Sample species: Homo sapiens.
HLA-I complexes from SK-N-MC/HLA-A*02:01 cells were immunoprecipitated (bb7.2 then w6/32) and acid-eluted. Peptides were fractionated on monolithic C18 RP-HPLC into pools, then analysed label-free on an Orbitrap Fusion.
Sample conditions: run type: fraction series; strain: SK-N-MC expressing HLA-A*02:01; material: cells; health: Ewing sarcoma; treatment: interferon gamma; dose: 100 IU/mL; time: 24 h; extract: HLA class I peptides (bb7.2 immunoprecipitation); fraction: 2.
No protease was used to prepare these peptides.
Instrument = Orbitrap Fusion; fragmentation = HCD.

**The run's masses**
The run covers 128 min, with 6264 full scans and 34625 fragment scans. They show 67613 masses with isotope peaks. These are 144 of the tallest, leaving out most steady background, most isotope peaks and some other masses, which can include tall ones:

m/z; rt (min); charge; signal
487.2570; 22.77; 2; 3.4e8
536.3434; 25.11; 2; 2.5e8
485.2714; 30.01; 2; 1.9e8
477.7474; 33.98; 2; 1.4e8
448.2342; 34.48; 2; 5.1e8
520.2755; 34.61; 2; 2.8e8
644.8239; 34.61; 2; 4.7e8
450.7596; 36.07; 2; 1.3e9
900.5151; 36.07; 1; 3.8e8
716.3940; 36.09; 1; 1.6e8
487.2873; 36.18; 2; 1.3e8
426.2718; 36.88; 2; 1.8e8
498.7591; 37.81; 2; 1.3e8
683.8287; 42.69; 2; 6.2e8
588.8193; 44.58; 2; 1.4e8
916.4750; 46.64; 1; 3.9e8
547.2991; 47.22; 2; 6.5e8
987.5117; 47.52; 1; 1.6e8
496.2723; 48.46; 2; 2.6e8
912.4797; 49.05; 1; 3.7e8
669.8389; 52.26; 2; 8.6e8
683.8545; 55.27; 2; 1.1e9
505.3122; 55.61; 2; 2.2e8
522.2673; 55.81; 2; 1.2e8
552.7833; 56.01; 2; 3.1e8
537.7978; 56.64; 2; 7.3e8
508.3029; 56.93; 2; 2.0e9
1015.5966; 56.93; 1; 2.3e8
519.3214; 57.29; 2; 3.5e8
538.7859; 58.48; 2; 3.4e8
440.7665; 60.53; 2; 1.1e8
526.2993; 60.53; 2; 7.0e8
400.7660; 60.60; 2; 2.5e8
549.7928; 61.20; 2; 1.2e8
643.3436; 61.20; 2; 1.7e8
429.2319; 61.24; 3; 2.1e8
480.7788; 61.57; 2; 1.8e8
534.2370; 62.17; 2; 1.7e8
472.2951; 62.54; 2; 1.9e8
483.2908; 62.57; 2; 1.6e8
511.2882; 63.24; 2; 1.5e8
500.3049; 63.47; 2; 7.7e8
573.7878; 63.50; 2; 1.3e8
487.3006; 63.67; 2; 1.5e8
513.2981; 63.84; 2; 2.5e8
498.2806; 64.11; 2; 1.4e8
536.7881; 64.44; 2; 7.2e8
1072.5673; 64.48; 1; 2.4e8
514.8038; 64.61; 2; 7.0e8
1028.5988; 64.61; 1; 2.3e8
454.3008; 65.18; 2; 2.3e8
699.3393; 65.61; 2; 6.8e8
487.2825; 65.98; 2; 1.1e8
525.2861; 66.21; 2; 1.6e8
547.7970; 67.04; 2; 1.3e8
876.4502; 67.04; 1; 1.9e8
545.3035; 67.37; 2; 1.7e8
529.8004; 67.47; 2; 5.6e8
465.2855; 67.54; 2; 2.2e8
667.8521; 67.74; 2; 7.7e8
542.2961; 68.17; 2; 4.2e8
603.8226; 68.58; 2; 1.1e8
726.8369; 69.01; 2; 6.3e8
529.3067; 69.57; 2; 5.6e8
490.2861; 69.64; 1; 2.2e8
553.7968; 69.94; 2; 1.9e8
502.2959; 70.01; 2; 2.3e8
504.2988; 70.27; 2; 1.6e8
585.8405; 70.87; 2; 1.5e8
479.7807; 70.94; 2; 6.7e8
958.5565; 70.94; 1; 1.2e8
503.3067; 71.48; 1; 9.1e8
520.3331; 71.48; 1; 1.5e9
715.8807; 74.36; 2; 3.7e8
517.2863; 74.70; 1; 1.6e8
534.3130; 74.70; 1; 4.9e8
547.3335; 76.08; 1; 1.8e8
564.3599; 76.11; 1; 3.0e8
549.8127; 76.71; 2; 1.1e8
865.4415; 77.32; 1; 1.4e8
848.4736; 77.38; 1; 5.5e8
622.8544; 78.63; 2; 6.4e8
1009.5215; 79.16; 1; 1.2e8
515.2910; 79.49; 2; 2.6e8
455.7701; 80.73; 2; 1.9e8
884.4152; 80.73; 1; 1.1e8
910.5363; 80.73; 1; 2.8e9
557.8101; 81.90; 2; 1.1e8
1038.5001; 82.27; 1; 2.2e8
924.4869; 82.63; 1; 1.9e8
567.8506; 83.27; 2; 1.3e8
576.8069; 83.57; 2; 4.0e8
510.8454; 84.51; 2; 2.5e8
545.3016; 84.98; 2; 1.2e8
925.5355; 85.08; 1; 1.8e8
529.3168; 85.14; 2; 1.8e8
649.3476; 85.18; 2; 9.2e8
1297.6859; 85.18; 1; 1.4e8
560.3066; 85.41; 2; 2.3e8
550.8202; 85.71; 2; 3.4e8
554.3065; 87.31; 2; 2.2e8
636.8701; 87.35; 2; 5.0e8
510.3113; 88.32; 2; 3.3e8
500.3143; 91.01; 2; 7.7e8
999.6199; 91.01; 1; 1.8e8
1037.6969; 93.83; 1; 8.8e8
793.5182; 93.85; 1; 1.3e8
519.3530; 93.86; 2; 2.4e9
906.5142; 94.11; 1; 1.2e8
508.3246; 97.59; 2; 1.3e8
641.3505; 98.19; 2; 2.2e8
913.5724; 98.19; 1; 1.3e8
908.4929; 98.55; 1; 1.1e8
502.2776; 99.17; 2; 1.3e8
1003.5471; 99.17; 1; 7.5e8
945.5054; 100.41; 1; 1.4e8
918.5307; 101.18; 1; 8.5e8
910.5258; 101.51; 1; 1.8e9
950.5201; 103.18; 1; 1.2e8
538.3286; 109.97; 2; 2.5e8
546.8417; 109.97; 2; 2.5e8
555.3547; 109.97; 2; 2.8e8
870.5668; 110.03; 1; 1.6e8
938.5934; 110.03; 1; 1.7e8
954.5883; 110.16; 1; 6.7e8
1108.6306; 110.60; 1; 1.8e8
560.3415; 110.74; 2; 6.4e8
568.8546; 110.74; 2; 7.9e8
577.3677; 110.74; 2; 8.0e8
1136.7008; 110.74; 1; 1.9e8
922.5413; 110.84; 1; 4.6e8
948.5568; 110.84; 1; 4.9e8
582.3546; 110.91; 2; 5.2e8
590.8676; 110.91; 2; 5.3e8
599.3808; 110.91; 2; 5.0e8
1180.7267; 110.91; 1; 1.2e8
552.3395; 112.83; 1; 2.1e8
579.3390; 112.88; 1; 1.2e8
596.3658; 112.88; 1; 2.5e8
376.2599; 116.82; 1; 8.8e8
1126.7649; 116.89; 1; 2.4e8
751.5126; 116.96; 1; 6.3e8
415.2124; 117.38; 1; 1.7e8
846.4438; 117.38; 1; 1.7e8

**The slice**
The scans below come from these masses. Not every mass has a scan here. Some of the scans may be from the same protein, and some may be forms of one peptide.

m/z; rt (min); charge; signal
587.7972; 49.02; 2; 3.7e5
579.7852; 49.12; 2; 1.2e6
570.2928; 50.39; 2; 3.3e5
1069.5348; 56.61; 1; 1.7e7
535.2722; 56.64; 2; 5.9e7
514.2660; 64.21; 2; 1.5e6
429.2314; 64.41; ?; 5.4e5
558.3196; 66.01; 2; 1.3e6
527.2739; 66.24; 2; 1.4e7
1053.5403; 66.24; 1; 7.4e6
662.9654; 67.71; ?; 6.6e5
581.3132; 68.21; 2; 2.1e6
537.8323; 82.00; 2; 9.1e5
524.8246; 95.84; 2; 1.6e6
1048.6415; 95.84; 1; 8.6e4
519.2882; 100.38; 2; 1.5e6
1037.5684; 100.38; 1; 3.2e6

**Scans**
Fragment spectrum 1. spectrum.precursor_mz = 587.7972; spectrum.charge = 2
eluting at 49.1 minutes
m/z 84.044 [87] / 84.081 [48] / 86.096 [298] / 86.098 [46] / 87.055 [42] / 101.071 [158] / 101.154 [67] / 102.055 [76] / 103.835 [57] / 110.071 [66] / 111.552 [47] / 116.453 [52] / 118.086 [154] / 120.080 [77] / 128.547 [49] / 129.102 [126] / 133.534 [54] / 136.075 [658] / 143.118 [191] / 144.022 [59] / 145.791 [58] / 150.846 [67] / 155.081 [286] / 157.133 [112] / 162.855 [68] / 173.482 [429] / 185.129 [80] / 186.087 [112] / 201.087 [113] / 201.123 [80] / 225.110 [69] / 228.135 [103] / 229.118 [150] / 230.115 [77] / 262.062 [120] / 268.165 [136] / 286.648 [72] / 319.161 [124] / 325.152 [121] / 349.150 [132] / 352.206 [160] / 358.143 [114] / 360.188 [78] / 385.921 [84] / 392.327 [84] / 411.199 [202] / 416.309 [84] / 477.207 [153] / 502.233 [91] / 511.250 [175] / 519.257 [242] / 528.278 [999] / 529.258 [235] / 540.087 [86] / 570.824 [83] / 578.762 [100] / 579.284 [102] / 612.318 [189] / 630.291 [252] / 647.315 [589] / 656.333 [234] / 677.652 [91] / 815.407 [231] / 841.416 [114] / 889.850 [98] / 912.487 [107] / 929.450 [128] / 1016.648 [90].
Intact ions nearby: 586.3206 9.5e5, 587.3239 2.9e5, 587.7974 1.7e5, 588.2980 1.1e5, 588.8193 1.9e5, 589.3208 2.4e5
Assigned peaks:
- 528.278: y5
- 136.075: Y immonium
- 647.315: b6
- 86.096: L/I immonium
- 630.291: b6-NH3
- 519.257: b5
- 656.333: y6
- 815.407: b8
- 411.199: internal GQQP
- 143.118: a2
- 511.250: y5-NH3
- 101.071: Q immonium
- 118.086: y1
- 477.207: internal YGQQ
- 229.118: y2-NH3
- 349.150: internal YGQ
- 929.450: b9
- 841.416: y8
- 186.087: internal GQ
- 228.135: y2-H2O
- 579.284: precursor-NH3²⁺
- 502.233: b5-NH3
- 84.044: Q-NH3 immonium
- 360.188: y3
- 87.055: N immonium
Match: GLYGQQPANQV
Reliability: 99%
Alternatives: none
From: Pleckstrin homology domain-containing family B member 2 (PLEKHB2, Q96CS7)

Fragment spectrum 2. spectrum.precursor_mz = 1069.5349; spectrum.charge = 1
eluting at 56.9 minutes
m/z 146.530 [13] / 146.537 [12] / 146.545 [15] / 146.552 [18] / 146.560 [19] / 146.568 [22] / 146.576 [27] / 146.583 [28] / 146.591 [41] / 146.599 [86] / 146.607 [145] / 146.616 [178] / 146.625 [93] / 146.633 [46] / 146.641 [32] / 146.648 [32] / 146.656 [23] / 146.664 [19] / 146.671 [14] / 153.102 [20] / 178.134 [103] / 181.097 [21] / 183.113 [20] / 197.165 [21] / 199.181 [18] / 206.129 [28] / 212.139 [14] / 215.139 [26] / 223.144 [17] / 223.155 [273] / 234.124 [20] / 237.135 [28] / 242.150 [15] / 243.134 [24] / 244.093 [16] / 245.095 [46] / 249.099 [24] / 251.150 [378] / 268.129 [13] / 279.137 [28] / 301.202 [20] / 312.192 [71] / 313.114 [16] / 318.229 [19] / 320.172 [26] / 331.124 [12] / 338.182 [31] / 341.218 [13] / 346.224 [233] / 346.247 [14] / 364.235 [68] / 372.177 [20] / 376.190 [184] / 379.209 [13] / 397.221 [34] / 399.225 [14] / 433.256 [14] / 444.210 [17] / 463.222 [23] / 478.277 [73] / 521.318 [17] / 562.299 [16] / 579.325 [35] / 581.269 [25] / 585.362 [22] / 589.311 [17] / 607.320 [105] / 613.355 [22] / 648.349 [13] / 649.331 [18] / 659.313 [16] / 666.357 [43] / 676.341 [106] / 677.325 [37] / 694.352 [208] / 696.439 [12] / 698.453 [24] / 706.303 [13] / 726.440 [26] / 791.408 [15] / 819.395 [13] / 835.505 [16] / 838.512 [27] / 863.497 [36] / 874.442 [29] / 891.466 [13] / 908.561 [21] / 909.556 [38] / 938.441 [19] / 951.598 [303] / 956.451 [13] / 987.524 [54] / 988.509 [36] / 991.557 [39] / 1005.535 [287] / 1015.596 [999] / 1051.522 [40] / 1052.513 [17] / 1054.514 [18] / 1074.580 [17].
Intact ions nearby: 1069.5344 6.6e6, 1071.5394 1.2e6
Assigned peaks:
- 251.150: b2
- 1005.535: precursor-CH4SO
- 223.155: a2
- 694.352: b6
- 376.190: y3
- 676.341: b6-H2O
- 607.320: b5
- 478.277: b4
- 312.192: y3-CH4SO
- 364.235: b3
- 666.357: a6
- 1051.522: precursor-H2O
- 677.325: b6-NH3
- 579.325: a5
- 874.442: b8-CH4SO
- 279.137: y2
- 215.139: y2-CH4SO
- 463.222: y4
- 938.441: b8
- 589.311: b5-H2O
- 1052.513: precursor-NH3
- 444.210: internal LNES
- 313.114: internal NES-H2O
- 791.408: b7
- 399.225: y4-CH4SO
- 819.395: y7
- 341.218: internal LLN
- 706.303: y6
- 331.124: internal NES
Match: HLLNESPM(ox)L
Reliability: 99%
Alternatives: none
From: Nuclear pore complex protein Nup205 (NUP205, Q92621)

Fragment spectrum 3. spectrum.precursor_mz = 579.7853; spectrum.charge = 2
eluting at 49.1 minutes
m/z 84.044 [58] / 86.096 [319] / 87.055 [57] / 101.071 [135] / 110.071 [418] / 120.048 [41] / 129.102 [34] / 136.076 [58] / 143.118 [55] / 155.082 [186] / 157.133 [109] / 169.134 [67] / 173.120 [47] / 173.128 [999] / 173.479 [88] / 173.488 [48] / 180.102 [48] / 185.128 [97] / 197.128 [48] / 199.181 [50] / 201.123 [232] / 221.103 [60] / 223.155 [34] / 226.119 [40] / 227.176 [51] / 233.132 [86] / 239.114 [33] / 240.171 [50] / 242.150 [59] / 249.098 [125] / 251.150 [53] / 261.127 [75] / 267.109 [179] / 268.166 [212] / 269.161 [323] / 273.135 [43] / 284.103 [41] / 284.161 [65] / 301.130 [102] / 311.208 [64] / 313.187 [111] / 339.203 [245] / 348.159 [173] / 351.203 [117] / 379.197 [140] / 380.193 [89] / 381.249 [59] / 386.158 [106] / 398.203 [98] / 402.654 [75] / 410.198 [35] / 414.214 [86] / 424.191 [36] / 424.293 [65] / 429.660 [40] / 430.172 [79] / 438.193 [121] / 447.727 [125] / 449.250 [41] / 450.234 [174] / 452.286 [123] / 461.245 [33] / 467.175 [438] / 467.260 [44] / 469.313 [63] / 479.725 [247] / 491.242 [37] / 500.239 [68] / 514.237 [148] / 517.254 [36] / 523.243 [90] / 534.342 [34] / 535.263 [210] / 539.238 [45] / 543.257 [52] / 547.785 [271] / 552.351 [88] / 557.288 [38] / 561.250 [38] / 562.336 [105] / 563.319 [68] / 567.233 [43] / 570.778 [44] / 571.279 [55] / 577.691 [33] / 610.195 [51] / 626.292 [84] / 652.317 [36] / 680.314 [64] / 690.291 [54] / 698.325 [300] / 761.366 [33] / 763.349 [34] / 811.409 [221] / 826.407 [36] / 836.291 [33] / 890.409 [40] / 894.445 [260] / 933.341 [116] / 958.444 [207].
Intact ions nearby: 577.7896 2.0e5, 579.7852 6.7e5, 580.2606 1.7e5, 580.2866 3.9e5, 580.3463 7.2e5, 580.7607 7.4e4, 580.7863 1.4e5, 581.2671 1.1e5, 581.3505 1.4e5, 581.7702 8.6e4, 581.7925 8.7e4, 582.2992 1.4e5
Assigned peaks:
- 173.128: a2
- 110.071: H immonium
- 269.161: y2
- 86.096: L/I immonium
- 698.325: y5
- 547.785: precursor-CH4SO²⁺
- 894.445: y7-CH4SO
- 479.725: y7²⁺
- 201.123: b2
- 811.409: y6
- 535.263: y4
- 958.444: y7
- 348.159: b3
- 514.237: b8²⁺
- 447.727: y7-CH4SO²⁺
- 398.203: y3
- 380.193: y3-H2O
- 414.214: internal LYH
- 430.172: internal YHE
- 284.161: b3-CH4SO
- 680.314: y5-H2O
- 84.044: E-H2O immonium
- 136.076: Y immonium
- 571.279: precursor-H2O²⁺+i
- 251.150: y2-H2O
- 543.257: internal LYHE
- 570.778: precursor-H2O²⁺
- 567.233: internal YHEH
- 890.409: b7
- 561.250: internal M(ox)LYH
- 826.407: b7-CH4SO
- 424.191: internal M(ox)LY
- 517.254: y4-H2O
- 461.245: b4
- 761.366: b6
Match: SLM(ox)LYHEHL
Reliability: 99%
Alternatives: none
From: Nuclear pore complex protein Nup205 (NUP205, Q92621)

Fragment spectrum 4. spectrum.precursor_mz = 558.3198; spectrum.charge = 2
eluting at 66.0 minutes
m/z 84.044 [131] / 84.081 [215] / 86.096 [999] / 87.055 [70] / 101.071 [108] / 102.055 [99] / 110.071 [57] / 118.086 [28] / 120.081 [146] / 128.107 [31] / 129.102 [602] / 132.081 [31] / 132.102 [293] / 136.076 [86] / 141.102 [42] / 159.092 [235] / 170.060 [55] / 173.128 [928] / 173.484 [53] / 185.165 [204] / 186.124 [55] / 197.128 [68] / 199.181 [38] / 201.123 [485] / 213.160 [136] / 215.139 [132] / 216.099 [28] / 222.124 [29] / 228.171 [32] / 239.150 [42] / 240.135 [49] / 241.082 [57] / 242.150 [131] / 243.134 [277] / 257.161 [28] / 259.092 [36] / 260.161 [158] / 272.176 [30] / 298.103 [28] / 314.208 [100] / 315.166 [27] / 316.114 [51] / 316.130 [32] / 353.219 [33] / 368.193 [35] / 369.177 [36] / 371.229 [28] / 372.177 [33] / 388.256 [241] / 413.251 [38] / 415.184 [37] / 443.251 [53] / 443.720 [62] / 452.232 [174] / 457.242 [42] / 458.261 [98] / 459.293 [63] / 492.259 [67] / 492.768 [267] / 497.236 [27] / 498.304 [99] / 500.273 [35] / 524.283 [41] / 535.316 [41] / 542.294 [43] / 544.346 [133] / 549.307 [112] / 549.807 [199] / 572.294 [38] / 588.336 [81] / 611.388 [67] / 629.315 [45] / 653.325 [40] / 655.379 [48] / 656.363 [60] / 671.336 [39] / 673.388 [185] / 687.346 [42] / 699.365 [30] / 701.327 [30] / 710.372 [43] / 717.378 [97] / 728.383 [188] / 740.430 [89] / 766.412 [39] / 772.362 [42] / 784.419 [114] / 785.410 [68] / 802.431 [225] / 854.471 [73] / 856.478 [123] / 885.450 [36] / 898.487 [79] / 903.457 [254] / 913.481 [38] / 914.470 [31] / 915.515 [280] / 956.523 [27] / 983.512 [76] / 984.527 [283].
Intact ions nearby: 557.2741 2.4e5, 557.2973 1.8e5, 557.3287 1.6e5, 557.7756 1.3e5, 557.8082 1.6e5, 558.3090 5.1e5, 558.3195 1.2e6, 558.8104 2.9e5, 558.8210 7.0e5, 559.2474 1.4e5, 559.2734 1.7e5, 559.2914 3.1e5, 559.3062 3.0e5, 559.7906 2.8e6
Assigned peaks:
- 86.096: L/I immonium
- 173.128: a2
- 201.123: b2
- 132.102: y1
- 984.527: b9
- 915.515: y8
- 243.134: y2-NH3
- 492.768: b9²⁺
- 388.256: y3
- 802.431: y7
- 84.081: K-NH3 immonium
- 549.807: precursor-NH3²⁺
- 728.383: b7
- 673.388: y6
- 260.161: y2
- 544.346: y5
- 84.044: E-H2O immonium
- 242.150: y2-H2O
- 856.478: b8
- 784.419: y7-H2O
- 101.071: Q immonium
- 314.208: b3
- 102.055: E immonium
- 458.261: y8²⁺
- 898.487: y8-NH3
- 785.410: y7-NH3
- 656.363: y6-NH3
- 241.082: internal EE-H2O
- 443.251: b4
- 316.114: internal EEG
- 655.379: y6-H2O
- 629.315: b6
- 710.372: b7-H2O
- 413.251: internal GVKQ
- 572.294: b5
- 415.184: internal EEGV
- 259.092: internal EE
- 372.177: internal LEE
- 228.171: internal VK
- 257.161: internal KQ
- 298.103: internal EEG-H2O
- 371.229: y3-NH3
Match: SLLEEGVKQL
Reliability: 99%
Alternatives: none
From: Nuclear pore complex protein Nup205 (NUP205, Q92621)
Probably co-isolated: VLWEEGKAAL, 2+, precursor 558.31. Ions: b2 213.160, y5 459.293, y6 588.336, y7 717.378, y8 903.457, b8 913.481

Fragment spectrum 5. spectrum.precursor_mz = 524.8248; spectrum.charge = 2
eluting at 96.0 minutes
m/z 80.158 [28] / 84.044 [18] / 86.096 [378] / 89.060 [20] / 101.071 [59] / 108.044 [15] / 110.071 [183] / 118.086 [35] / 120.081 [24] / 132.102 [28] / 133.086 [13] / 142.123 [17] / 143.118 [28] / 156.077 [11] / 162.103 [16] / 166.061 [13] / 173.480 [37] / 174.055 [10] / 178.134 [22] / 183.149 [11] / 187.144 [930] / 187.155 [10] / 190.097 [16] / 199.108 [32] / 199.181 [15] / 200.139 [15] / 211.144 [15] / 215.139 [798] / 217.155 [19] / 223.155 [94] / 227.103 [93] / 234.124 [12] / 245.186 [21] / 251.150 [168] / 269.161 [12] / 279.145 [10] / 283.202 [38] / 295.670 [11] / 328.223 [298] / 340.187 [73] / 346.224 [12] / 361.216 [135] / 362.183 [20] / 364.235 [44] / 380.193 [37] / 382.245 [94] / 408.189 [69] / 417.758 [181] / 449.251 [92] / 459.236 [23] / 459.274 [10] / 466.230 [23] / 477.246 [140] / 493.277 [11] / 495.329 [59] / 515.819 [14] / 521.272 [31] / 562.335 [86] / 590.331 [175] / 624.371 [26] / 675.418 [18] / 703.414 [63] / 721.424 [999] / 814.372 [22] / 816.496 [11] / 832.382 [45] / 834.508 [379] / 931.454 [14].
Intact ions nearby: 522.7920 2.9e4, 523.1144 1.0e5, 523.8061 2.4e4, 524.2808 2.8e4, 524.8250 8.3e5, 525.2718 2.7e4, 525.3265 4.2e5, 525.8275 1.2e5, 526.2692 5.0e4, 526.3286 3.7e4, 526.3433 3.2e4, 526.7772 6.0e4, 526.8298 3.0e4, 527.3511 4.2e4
Assigned peaks:
- 721.424: y6
- 187.144: a2
- 215.139: b2
- 834.508: y7
- 86.096: L/I immonium
- 328.223: b3
- 110.071: H immonium
- 417.758: y7²⁺
- 590.331: internal PELHL
- 251.150: internal LH
- 477.246: internal PELH
- 361.216: y6²⁺
- 223.155: internal LH-CO
- 382.245: y3
- 227.103: internal PE
- 340.187: internal LPE
- 703.414: y6-H2O
- 495.329: y4
- 364.235: y3-H2O
- 380.193: internal ELH
- 199.108: internal PE-CO
- 132.102: y1
- 624.371: y5
- 245.186: y2
- 362.183: internal ELH-H2O
- 84.044: E-H2O immonium
- 211.144: internal LP
- 515.819: precursor-H2O²⁺
- 816.496: y7-H2O
- 493.277: internal ELHL
- 183.149: internal LP-CO
- 459.274: b8²⁺
Match: TLLPELHLL
Reliability: 99%
Alternatives: none
From: Anaphase-promoting complex subunit 1 (ANAPC1, Q9H1A4)

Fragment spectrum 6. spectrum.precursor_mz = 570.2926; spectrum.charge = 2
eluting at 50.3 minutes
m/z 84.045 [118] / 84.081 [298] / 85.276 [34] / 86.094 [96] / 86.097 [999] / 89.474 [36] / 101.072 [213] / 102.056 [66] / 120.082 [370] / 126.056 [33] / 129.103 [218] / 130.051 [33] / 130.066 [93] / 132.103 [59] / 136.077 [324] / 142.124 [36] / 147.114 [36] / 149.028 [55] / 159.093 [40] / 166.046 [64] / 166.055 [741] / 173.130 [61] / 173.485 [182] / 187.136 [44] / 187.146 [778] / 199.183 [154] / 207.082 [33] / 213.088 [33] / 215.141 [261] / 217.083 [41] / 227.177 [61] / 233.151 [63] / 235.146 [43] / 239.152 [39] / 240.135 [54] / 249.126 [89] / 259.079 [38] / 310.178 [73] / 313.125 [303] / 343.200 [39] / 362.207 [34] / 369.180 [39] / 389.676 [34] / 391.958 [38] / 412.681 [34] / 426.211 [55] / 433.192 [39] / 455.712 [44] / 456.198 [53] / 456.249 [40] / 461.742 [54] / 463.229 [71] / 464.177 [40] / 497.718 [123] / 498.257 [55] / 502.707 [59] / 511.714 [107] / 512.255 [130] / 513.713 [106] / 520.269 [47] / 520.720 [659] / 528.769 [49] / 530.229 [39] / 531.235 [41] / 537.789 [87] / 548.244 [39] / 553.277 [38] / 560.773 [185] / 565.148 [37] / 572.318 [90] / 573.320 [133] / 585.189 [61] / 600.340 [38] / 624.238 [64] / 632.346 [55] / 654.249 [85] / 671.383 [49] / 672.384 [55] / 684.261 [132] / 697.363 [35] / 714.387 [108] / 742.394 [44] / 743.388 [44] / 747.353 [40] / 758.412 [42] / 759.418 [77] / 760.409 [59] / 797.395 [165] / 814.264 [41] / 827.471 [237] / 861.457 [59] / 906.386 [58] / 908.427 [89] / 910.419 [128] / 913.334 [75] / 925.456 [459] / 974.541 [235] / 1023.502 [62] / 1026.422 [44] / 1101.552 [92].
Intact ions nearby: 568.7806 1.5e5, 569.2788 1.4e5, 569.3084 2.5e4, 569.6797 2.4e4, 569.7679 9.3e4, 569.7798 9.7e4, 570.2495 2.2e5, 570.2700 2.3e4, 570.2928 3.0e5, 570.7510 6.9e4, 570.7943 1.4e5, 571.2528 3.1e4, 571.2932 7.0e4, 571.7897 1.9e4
Assigned peaks:
- 86.097: L/I immonium
- 187.146: a2
- 166.055: y1
- 925.456: y7
- 120.082: F immonium
- 313.125: y2
- 84.081: K-NH3 immonium
- 215.141: b2
- 827.471: b7
- 974.541: b8
- 101.072: Q immonium
- 797.395: y6
- 84.045: E-H2O immonium
- 714.387: b6
- 249.126: y2-CH4SO
- 908.427: y7-NH3
- 463.229: y7²⁺
- 102.056: E immonium
- 861.457: y7-CH4SO
- 426.211: y3
- 343.200: b3
- 600.340: b5
- 697.363: b6-NH3
Match: TLQKENLFM(ox)
Reliability: 99%
Alternatives: none
From: Nuclear pore complex protein Nup205 (NUP205, Q92621)

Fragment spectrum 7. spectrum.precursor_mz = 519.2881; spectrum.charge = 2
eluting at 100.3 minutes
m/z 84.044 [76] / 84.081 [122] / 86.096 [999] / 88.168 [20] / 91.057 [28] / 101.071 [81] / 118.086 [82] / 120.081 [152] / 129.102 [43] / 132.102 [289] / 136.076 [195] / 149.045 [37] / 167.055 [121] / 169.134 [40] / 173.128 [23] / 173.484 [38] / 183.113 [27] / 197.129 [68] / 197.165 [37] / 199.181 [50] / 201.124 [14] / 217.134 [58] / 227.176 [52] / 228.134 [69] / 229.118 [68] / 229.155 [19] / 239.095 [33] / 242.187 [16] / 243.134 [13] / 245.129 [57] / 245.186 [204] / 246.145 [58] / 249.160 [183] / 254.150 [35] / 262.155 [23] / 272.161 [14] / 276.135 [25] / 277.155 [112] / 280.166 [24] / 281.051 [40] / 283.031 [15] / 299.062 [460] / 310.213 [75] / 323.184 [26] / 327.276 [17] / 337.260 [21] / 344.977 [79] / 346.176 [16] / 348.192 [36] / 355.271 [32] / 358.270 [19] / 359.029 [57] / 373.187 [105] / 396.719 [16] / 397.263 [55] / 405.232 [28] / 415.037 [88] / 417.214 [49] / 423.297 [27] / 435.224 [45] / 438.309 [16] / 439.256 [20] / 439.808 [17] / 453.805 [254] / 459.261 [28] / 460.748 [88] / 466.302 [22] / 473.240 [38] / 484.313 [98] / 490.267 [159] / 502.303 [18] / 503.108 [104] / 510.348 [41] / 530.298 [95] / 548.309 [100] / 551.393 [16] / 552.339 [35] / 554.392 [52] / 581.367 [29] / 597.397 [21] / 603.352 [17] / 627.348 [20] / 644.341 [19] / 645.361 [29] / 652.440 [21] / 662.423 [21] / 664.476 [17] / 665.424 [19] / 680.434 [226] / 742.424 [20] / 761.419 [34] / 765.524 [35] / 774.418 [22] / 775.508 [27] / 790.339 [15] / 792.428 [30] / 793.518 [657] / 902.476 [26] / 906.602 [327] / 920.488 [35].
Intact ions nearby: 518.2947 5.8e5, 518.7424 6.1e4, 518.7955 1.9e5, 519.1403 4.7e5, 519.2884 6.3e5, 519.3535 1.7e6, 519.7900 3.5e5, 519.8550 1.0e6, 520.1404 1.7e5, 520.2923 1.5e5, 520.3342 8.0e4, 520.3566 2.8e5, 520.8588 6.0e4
Assigned peaks:
- 86.096: L/I immonium
- 136.076: Y immonium
- 249.160: a2
- 490.267: y4
- 120.081: F immonium
- 277.155: b2
- 373.187: internal PFQ
- 548.309: b5
- 530.298: b5-H2O
- 118.086: y1
- 101.071: Q immonium
- 84.044: Q-NH3 immonium
- 228.134: y2-H2O
- 229.118: y2-NH3
- 246.145: y2
- 417.214: b4-H2O
- 435.224: b4
- 473.240: y4-NH3
- 348.192: b3
- 920.488: b8
- 254.150: internal IAS-H2O
- 761.419: y7
- 792.428: b7
- 645.361: b6
- 902.476: b8-H2O
- 774.418: b7-H2O
- 627.348: b6-H2O
- 603.352: y5
- 272.161: internal IAS
Match: YIASLPFQV
Reliability: 99%
Alternatives: none
From: Anaphase-promoting complex subunit 1 (ANAPC1, Q9H1A4)
Probably co-isolated: KLLEPVLLL, 2+, precursor 519.35. Ions: y1 132.102, b2 242.187, y2 245.186, b3 355.271, y3 358.270, b4 484.313, y5 554.392, b5 581.367, b6 680.434, b7 793.518, b8 906.602

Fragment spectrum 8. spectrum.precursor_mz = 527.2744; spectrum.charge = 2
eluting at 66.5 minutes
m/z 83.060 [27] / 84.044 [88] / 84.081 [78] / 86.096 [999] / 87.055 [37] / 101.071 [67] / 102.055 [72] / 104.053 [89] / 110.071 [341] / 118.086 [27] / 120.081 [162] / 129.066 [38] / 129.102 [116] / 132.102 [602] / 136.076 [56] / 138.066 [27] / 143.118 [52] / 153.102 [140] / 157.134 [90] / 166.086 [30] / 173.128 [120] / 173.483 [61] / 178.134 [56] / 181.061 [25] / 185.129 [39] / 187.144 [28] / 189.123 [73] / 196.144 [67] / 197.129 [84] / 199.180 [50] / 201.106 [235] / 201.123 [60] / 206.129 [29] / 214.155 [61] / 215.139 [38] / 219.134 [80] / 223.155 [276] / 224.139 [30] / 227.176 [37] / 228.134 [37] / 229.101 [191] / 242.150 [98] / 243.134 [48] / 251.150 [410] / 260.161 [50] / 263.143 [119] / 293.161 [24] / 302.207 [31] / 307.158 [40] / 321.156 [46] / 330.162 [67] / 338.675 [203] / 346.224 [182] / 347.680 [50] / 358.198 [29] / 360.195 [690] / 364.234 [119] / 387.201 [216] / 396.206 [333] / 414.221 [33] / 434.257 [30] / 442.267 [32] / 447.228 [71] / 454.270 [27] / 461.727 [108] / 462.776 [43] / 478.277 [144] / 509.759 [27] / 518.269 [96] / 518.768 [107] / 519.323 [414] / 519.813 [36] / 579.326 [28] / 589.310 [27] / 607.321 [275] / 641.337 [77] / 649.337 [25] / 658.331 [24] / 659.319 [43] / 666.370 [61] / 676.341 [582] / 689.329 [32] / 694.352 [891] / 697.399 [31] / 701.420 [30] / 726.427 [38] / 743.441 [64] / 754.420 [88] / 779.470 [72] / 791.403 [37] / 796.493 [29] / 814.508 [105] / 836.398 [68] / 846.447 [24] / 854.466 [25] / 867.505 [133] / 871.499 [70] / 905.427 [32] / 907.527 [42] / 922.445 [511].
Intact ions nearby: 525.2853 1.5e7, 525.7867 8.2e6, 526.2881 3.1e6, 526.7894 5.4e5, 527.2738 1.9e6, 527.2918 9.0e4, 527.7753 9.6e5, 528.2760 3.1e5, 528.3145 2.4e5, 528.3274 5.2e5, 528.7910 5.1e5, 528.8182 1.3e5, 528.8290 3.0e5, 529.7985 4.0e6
Against scan 2, this peptide measures about 15.99 Da lighter. The peaks in common include that scan's b2, b3, b4, b5, b6 and b7. Shifted by that mass: that scan's b8 to 922.445, y2 to 263.143, y3 to 360.195, y4 to 447.228.
Assigned peaks:
- 86.096: L/I immonium
- 694.352: b6
- 360.195: y3
- 132.102: y1
- 676.341: b6-H2O
- 922.445: b8
- 251.150: b2
- 110.071: H immonium
- 396.206: b7²⁺
- 223.155: a2
- 607.321: b5
- 201.106: internal PM-CO
- 387.201: b7-H2O²⁺
- 338.675: b6-H2O²⁺
- 229.101: internal PM
- 346.224: b3-H2O
- 478.277: b4
- 364.234: b3
- 263.143: y2
- 461.727: b8²⁺
- 518.768: precursor-H2O²⁺+i
- 518.269: precursor-H2O²⁺
- 104.053: M immonium
- 84.044: E-H2O immonium
- 102.055: E immonium
- 447.228: y4
- 199.180: internal LL-CO
- 347.680: b6²⁺
- 227.176: internal LL
- 228.134: internal LN
- 87.055: N immonium
- 791.403: b7
- 905.427: b8-NH3
- 579.326: a5
- 589.310: b5-H2O
Match: HLLNESPML
Reliability: 99%
Alternatives: none
From: Nuclear pore complex protein Nup205 (NUP205, Q92621)

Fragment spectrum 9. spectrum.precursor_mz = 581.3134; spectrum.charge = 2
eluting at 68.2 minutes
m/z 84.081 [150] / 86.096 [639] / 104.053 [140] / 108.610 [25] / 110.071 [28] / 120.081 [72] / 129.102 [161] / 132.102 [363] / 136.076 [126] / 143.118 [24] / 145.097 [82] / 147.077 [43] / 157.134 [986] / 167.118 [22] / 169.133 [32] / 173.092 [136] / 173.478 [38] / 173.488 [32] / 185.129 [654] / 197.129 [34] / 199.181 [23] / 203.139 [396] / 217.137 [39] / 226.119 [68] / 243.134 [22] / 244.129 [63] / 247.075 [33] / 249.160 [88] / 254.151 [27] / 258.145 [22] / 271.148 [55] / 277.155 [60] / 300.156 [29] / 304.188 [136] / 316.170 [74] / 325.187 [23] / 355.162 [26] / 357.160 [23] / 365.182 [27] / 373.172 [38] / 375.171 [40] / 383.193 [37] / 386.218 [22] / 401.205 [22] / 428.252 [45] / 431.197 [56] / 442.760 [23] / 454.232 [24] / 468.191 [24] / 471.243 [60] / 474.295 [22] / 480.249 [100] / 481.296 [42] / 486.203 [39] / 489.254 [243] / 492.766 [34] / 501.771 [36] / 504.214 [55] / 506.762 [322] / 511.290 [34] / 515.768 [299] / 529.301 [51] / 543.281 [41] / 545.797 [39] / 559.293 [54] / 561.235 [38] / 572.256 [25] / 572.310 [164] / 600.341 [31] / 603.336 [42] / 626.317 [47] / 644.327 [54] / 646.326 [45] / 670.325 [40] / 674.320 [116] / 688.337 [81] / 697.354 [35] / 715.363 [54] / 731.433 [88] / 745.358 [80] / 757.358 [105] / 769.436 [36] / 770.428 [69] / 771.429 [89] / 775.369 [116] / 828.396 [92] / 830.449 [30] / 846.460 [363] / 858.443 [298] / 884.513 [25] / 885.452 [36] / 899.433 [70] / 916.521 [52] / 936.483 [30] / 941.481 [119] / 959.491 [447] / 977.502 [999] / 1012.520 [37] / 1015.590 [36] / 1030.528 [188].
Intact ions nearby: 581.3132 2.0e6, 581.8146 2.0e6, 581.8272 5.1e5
Assigned peaks:
- 977.502: y9
- 157.134: a2
- 185.129: b2
- 86.096: L/I immonium
- 959.491: b9
- 203.139: y2
- 132.102: y1
- 846.460: y8
- 506.762: b10-H2O²⁺
- 515.768: b10²⁺
- 858.443: b8
- 489.254: y9²⁺
- 1030.528: b10
- 572.310: precursor-H2O²⁺
- 84.081: K-NH3 immonium
- 104.053: M immonium
- 304.188: y3
- 173.092: internal TA
- 941.481: b9-H2O
- 480.249: b9²⁺
- 731.433: y7
- 145.097: internal TA-CO
- 688.337: b6
- 745.358: b7
- 316.170: b3
- 244.129: internal DK
- 471.243: b9-H2O²⁺
- 431.197: b4
- 271.148: b5-H2O²⁺
- 504.214: internal MDKE
- 559.293: b5
- 428.252: internal KEGL
- 603.336: y6
- 670.325: b6-H2O
- 375.171: internal MDK
- 545.797: y10²⁺
- 373.172: internal DKE
- 1012.520: b10-H2O
- 247.075: internal MD
- 830.449: a8
- 300.156: internal EGL
- 355.162: internal DKE-H2O
- 474.295: y5
- 167.118: b2-H2O
- 258.145: internal KE
- 401.205: internal EGLT
Match: ALMDKEGLTAL
Reliability: 99%
Alternatives: none
From: Protein TANC2 (TANC2, Q9HCD6)

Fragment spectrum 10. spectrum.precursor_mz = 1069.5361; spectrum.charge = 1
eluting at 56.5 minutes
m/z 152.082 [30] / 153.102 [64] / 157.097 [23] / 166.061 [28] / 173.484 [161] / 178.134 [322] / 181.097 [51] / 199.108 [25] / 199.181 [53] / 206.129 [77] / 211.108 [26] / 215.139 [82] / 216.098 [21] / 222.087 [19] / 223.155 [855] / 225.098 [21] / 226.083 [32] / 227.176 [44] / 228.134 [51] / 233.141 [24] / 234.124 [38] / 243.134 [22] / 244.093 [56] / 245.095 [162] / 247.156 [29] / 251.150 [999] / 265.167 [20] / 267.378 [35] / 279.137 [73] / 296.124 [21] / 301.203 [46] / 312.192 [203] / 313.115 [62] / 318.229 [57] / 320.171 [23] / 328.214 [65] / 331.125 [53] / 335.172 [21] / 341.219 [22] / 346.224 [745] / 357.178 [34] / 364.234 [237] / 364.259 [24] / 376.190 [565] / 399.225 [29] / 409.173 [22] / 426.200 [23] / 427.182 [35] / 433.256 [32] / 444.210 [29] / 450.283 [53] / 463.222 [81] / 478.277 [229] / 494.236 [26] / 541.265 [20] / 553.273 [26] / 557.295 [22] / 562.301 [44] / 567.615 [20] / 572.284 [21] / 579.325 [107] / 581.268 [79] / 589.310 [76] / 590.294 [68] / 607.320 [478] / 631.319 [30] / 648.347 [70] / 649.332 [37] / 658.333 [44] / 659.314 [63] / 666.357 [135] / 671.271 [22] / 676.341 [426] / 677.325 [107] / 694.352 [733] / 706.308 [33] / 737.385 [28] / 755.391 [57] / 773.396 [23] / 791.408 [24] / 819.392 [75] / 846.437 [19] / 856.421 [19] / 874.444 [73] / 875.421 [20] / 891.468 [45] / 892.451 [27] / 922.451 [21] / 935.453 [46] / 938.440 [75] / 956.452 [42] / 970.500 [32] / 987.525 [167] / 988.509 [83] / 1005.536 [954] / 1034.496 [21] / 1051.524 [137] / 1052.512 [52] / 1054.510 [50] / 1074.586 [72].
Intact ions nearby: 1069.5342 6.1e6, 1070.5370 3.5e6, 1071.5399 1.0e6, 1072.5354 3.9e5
Same precursor as scan 2 and at about the same time. Recurring here: that scan's b6, b7, b8, y2, y3, y4, y6 and y7.
Assigned peaks:
- 251.150: b2
- 1005.536: precursor-CH4SO
- 223.155: a2
- 694.352: b6
- 376.190: y3
- 607.320: b5
- 676.341: b6-H2O
- 364.234: b3
- 478.277: b4
- 312.192: y3-CH4SO
- 245.095: internal PM(ox)
- 1051.524: precursor-H2O
- 666.357: a6
- 677.325: b6-NH3
- 579.325: a5
- 215.139: y2-CH4SO
- 463.222: y4
- 589.310: b5-H2O
- 819.392: y7
- 938.440: b8
- 874.444: b8-CH4SO
- 279.137: y2
- 590.294: b5-NH3
- 313.115: internal NES-H2O
- 755.391: y7-CH4SO
- 244.093: internal NE
- 199.181: internal LL-CO
- 450.283: a4
- 331.125: internal NES
- 1052.512: precursor-NH3
- 228.134: internal LN
- 227.176: internal LL
- 357.178: internal LNE
- 706.308: y6
- 226.083: internal NE-H2O
- 399.225: y4-CH4SO
- 444.210: internal LNES
- 791.408: b7
- 773.396: b7-H2O
- 341.219: internal LLN
- 216.098: internal NE-CO
Match: HLLNESPM(ox)L
Reliability: 99%
Alternatives: none
From: Nuclear pore complex protein Nup205 (NUP205, Q92621)

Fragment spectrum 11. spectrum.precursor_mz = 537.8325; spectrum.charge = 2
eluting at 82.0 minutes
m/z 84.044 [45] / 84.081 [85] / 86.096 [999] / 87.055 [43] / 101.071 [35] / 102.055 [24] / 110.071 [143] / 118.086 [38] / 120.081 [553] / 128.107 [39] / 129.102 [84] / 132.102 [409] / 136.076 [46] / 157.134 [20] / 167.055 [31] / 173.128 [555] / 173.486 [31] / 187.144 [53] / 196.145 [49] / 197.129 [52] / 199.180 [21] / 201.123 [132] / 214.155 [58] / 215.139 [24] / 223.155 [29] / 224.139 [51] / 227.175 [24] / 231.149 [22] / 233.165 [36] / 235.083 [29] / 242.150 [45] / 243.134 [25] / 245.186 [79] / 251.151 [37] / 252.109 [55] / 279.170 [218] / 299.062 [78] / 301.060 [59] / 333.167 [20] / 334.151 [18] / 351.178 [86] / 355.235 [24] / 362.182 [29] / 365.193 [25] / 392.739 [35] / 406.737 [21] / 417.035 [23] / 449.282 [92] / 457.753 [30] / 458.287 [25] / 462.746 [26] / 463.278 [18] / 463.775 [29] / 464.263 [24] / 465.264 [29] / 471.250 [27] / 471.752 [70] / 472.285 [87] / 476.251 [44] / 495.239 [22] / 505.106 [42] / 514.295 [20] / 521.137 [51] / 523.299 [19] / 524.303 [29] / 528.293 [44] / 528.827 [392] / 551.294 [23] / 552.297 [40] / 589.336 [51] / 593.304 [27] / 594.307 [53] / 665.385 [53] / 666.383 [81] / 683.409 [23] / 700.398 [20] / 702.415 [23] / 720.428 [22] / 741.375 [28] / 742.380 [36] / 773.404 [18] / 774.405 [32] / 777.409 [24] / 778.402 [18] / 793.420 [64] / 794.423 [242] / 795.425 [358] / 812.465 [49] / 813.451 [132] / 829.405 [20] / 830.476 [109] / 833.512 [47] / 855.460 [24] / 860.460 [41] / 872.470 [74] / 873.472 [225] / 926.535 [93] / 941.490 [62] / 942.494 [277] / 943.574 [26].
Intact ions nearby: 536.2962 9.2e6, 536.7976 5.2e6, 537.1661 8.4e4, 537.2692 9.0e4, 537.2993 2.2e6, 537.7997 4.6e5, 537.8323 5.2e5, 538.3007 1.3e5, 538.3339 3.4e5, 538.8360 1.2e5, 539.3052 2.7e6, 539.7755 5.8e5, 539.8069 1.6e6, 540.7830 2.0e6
Assigned peaks:
- 86.096: L/I immonium
- 120.081: F immonium
- 132.102: y1
- 528.827: precursor-H2O²⁺
- 813.451: b7-NH3
- 830.476: b7
- 926.535: b8-NH3
- 472.285: b8²⁺
- 84.081: K-NH3 immonium
- 666.383: b6-NH3
- 245.186: y2
- 214.155: a2
- 224.139: b2-H2O
- 812.465: b7-H2O
- 833.512: y7
- 242.150: b2
- 84.044: E-H2O immonium
- 476.251: internal KEAF
- 233.165: b4-H2O²⁺
- 101.071: a1
- 463.775: b8-NH3²⁺
- 355.235: b3
- 102.055: E immonium
- 227.175: y2-H2O
- 683.409: b6
- 702.415: y6-H2O
- 720.428: y6
- 406.737: b7-H2O²⁺
- 463.278: b8-H2O²⁺
Match: QLIKEAFIL
Reliability: 75%
Alternatives: none
From: Nuclear pore complex protein Nup205 (NUP205, Q92621), if the peptide is right

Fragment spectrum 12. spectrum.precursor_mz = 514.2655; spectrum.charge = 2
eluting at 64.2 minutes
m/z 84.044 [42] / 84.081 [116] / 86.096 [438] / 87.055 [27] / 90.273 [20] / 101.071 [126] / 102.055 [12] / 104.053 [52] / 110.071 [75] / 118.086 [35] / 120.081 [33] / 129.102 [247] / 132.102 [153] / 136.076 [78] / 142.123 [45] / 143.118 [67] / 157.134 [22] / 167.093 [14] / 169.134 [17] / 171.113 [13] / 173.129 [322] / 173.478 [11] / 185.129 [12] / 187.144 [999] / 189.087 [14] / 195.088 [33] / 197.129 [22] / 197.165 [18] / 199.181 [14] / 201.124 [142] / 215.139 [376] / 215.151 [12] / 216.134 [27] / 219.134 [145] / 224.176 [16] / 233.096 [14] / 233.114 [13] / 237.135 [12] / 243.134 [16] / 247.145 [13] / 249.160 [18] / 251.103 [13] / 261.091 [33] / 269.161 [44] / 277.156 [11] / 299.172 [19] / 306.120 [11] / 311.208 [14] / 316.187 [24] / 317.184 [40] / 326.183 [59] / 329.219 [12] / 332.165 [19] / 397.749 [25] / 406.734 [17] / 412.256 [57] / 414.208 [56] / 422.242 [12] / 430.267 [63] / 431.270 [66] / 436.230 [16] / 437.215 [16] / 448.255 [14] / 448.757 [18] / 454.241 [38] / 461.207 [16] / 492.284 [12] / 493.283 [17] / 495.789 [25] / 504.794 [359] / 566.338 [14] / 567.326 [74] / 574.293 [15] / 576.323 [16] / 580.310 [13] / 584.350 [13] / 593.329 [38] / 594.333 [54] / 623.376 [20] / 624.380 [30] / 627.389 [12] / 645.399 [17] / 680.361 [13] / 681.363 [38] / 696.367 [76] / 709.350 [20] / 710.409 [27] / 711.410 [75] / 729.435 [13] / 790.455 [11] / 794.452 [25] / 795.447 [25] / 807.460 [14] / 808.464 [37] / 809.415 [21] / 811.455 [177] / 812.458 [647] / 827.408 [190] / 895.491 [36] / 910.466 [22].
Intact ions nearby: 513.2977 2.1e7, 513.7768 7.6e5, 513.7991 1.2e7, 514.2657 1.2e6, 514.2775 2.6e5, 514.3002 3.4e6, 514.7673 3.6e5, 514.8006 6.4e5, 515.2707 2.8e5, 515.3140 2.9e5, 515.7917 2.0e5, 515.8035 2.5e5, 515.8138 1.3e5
Assigned peaks:
- 86.096: L/I immonium
- 173.129: a2
- 827.408: y7
- 132.102: y1
- 201.124: b2
- 101.071: Q immonium
- 696.367: y6
- 110.071: H immonium
- 567.326: y5
- 326.183: y3
- 414.208: y7²⁺
- 104.053: M immonium
- 269.161: y2
- 84.044: E-H2O immonium
- 454.241: y4
- 332.165: b3
- 299.172: internal LQG
- 437.215: y4-NH3
- 436.230: y4-H2O
- 461.207: b4
- 574.293: b5
- 102.055: E immonium
Match: SLMELQGHI
Reliability: 99%
Alternatives: none
From: Nuclear pore complex protein Nup205 (NUP205, Q92621)
Probably co-isolated: TLTSKLYSL, 2+, precursor 513.30. Ions: b2 215.139, y2 219.134, b3 316.187, y5 623.376, y6 710.409, b7 807.460, y7 811.455

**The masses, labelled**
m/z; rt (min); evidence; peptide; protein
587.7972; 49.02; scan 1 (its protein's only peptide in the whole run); GLYGQQPANQV; PLEKHB2 (rests on one peptide)
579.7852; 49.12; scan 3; SLM(ox)LYHEHL; NUP205
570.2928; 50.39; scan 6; TLQKENLFM(ox); NUP205
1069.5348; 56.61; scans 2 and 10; HLLNESPM(ox)L; NUP205
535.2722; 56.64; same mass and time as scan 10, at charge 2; HLLNESPM(ox)L; NUP205
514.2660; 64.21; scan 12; SLMELQGHI; NUP205
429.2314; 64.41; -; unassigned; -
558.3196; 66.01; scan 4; SLLEEGVKQL; NUP205
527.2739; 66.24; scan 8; HLLNESPML; NUP205
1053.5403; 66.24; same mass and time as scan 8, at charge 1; HLLNESPML; NUP205
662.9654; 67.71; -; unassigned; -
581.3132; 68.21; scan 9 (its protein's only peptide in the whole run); ALMDKEGLTAL; TANC2 (rests on one peptide)
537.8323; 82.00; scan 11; QLIKEAFIL (uncertain); NUP205, if the peptide is right
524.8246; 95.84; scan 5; TLLPELHLL; ANAPC1
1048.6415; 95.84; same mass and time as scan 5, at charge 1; TLLPELHLL; ANAPC1
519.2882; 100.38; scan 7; YIASLPFQV; ANAPC1
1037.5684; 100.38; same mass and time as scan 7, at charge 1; YIASLPFQV; ANAPC1

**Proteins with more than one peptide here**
- Scans 2, 3, 4, 6, 8, 10 and 12: 5 peptides of Nuclear pore complex protein Nup205 (NUP205, Q92621). These scans cover residues 561-569, 808-816, 821-830, 856-864 and 1700-1708 of its 2012 residues. Scan 11 may belong here too.
- Scans 5 and 7: 2 peptides of Anaphase-promoting complex subunit 1 (ANAPC1, Q9H1A4). These scans cover residues 169-177 and 1655-1663 of its 1944 residues.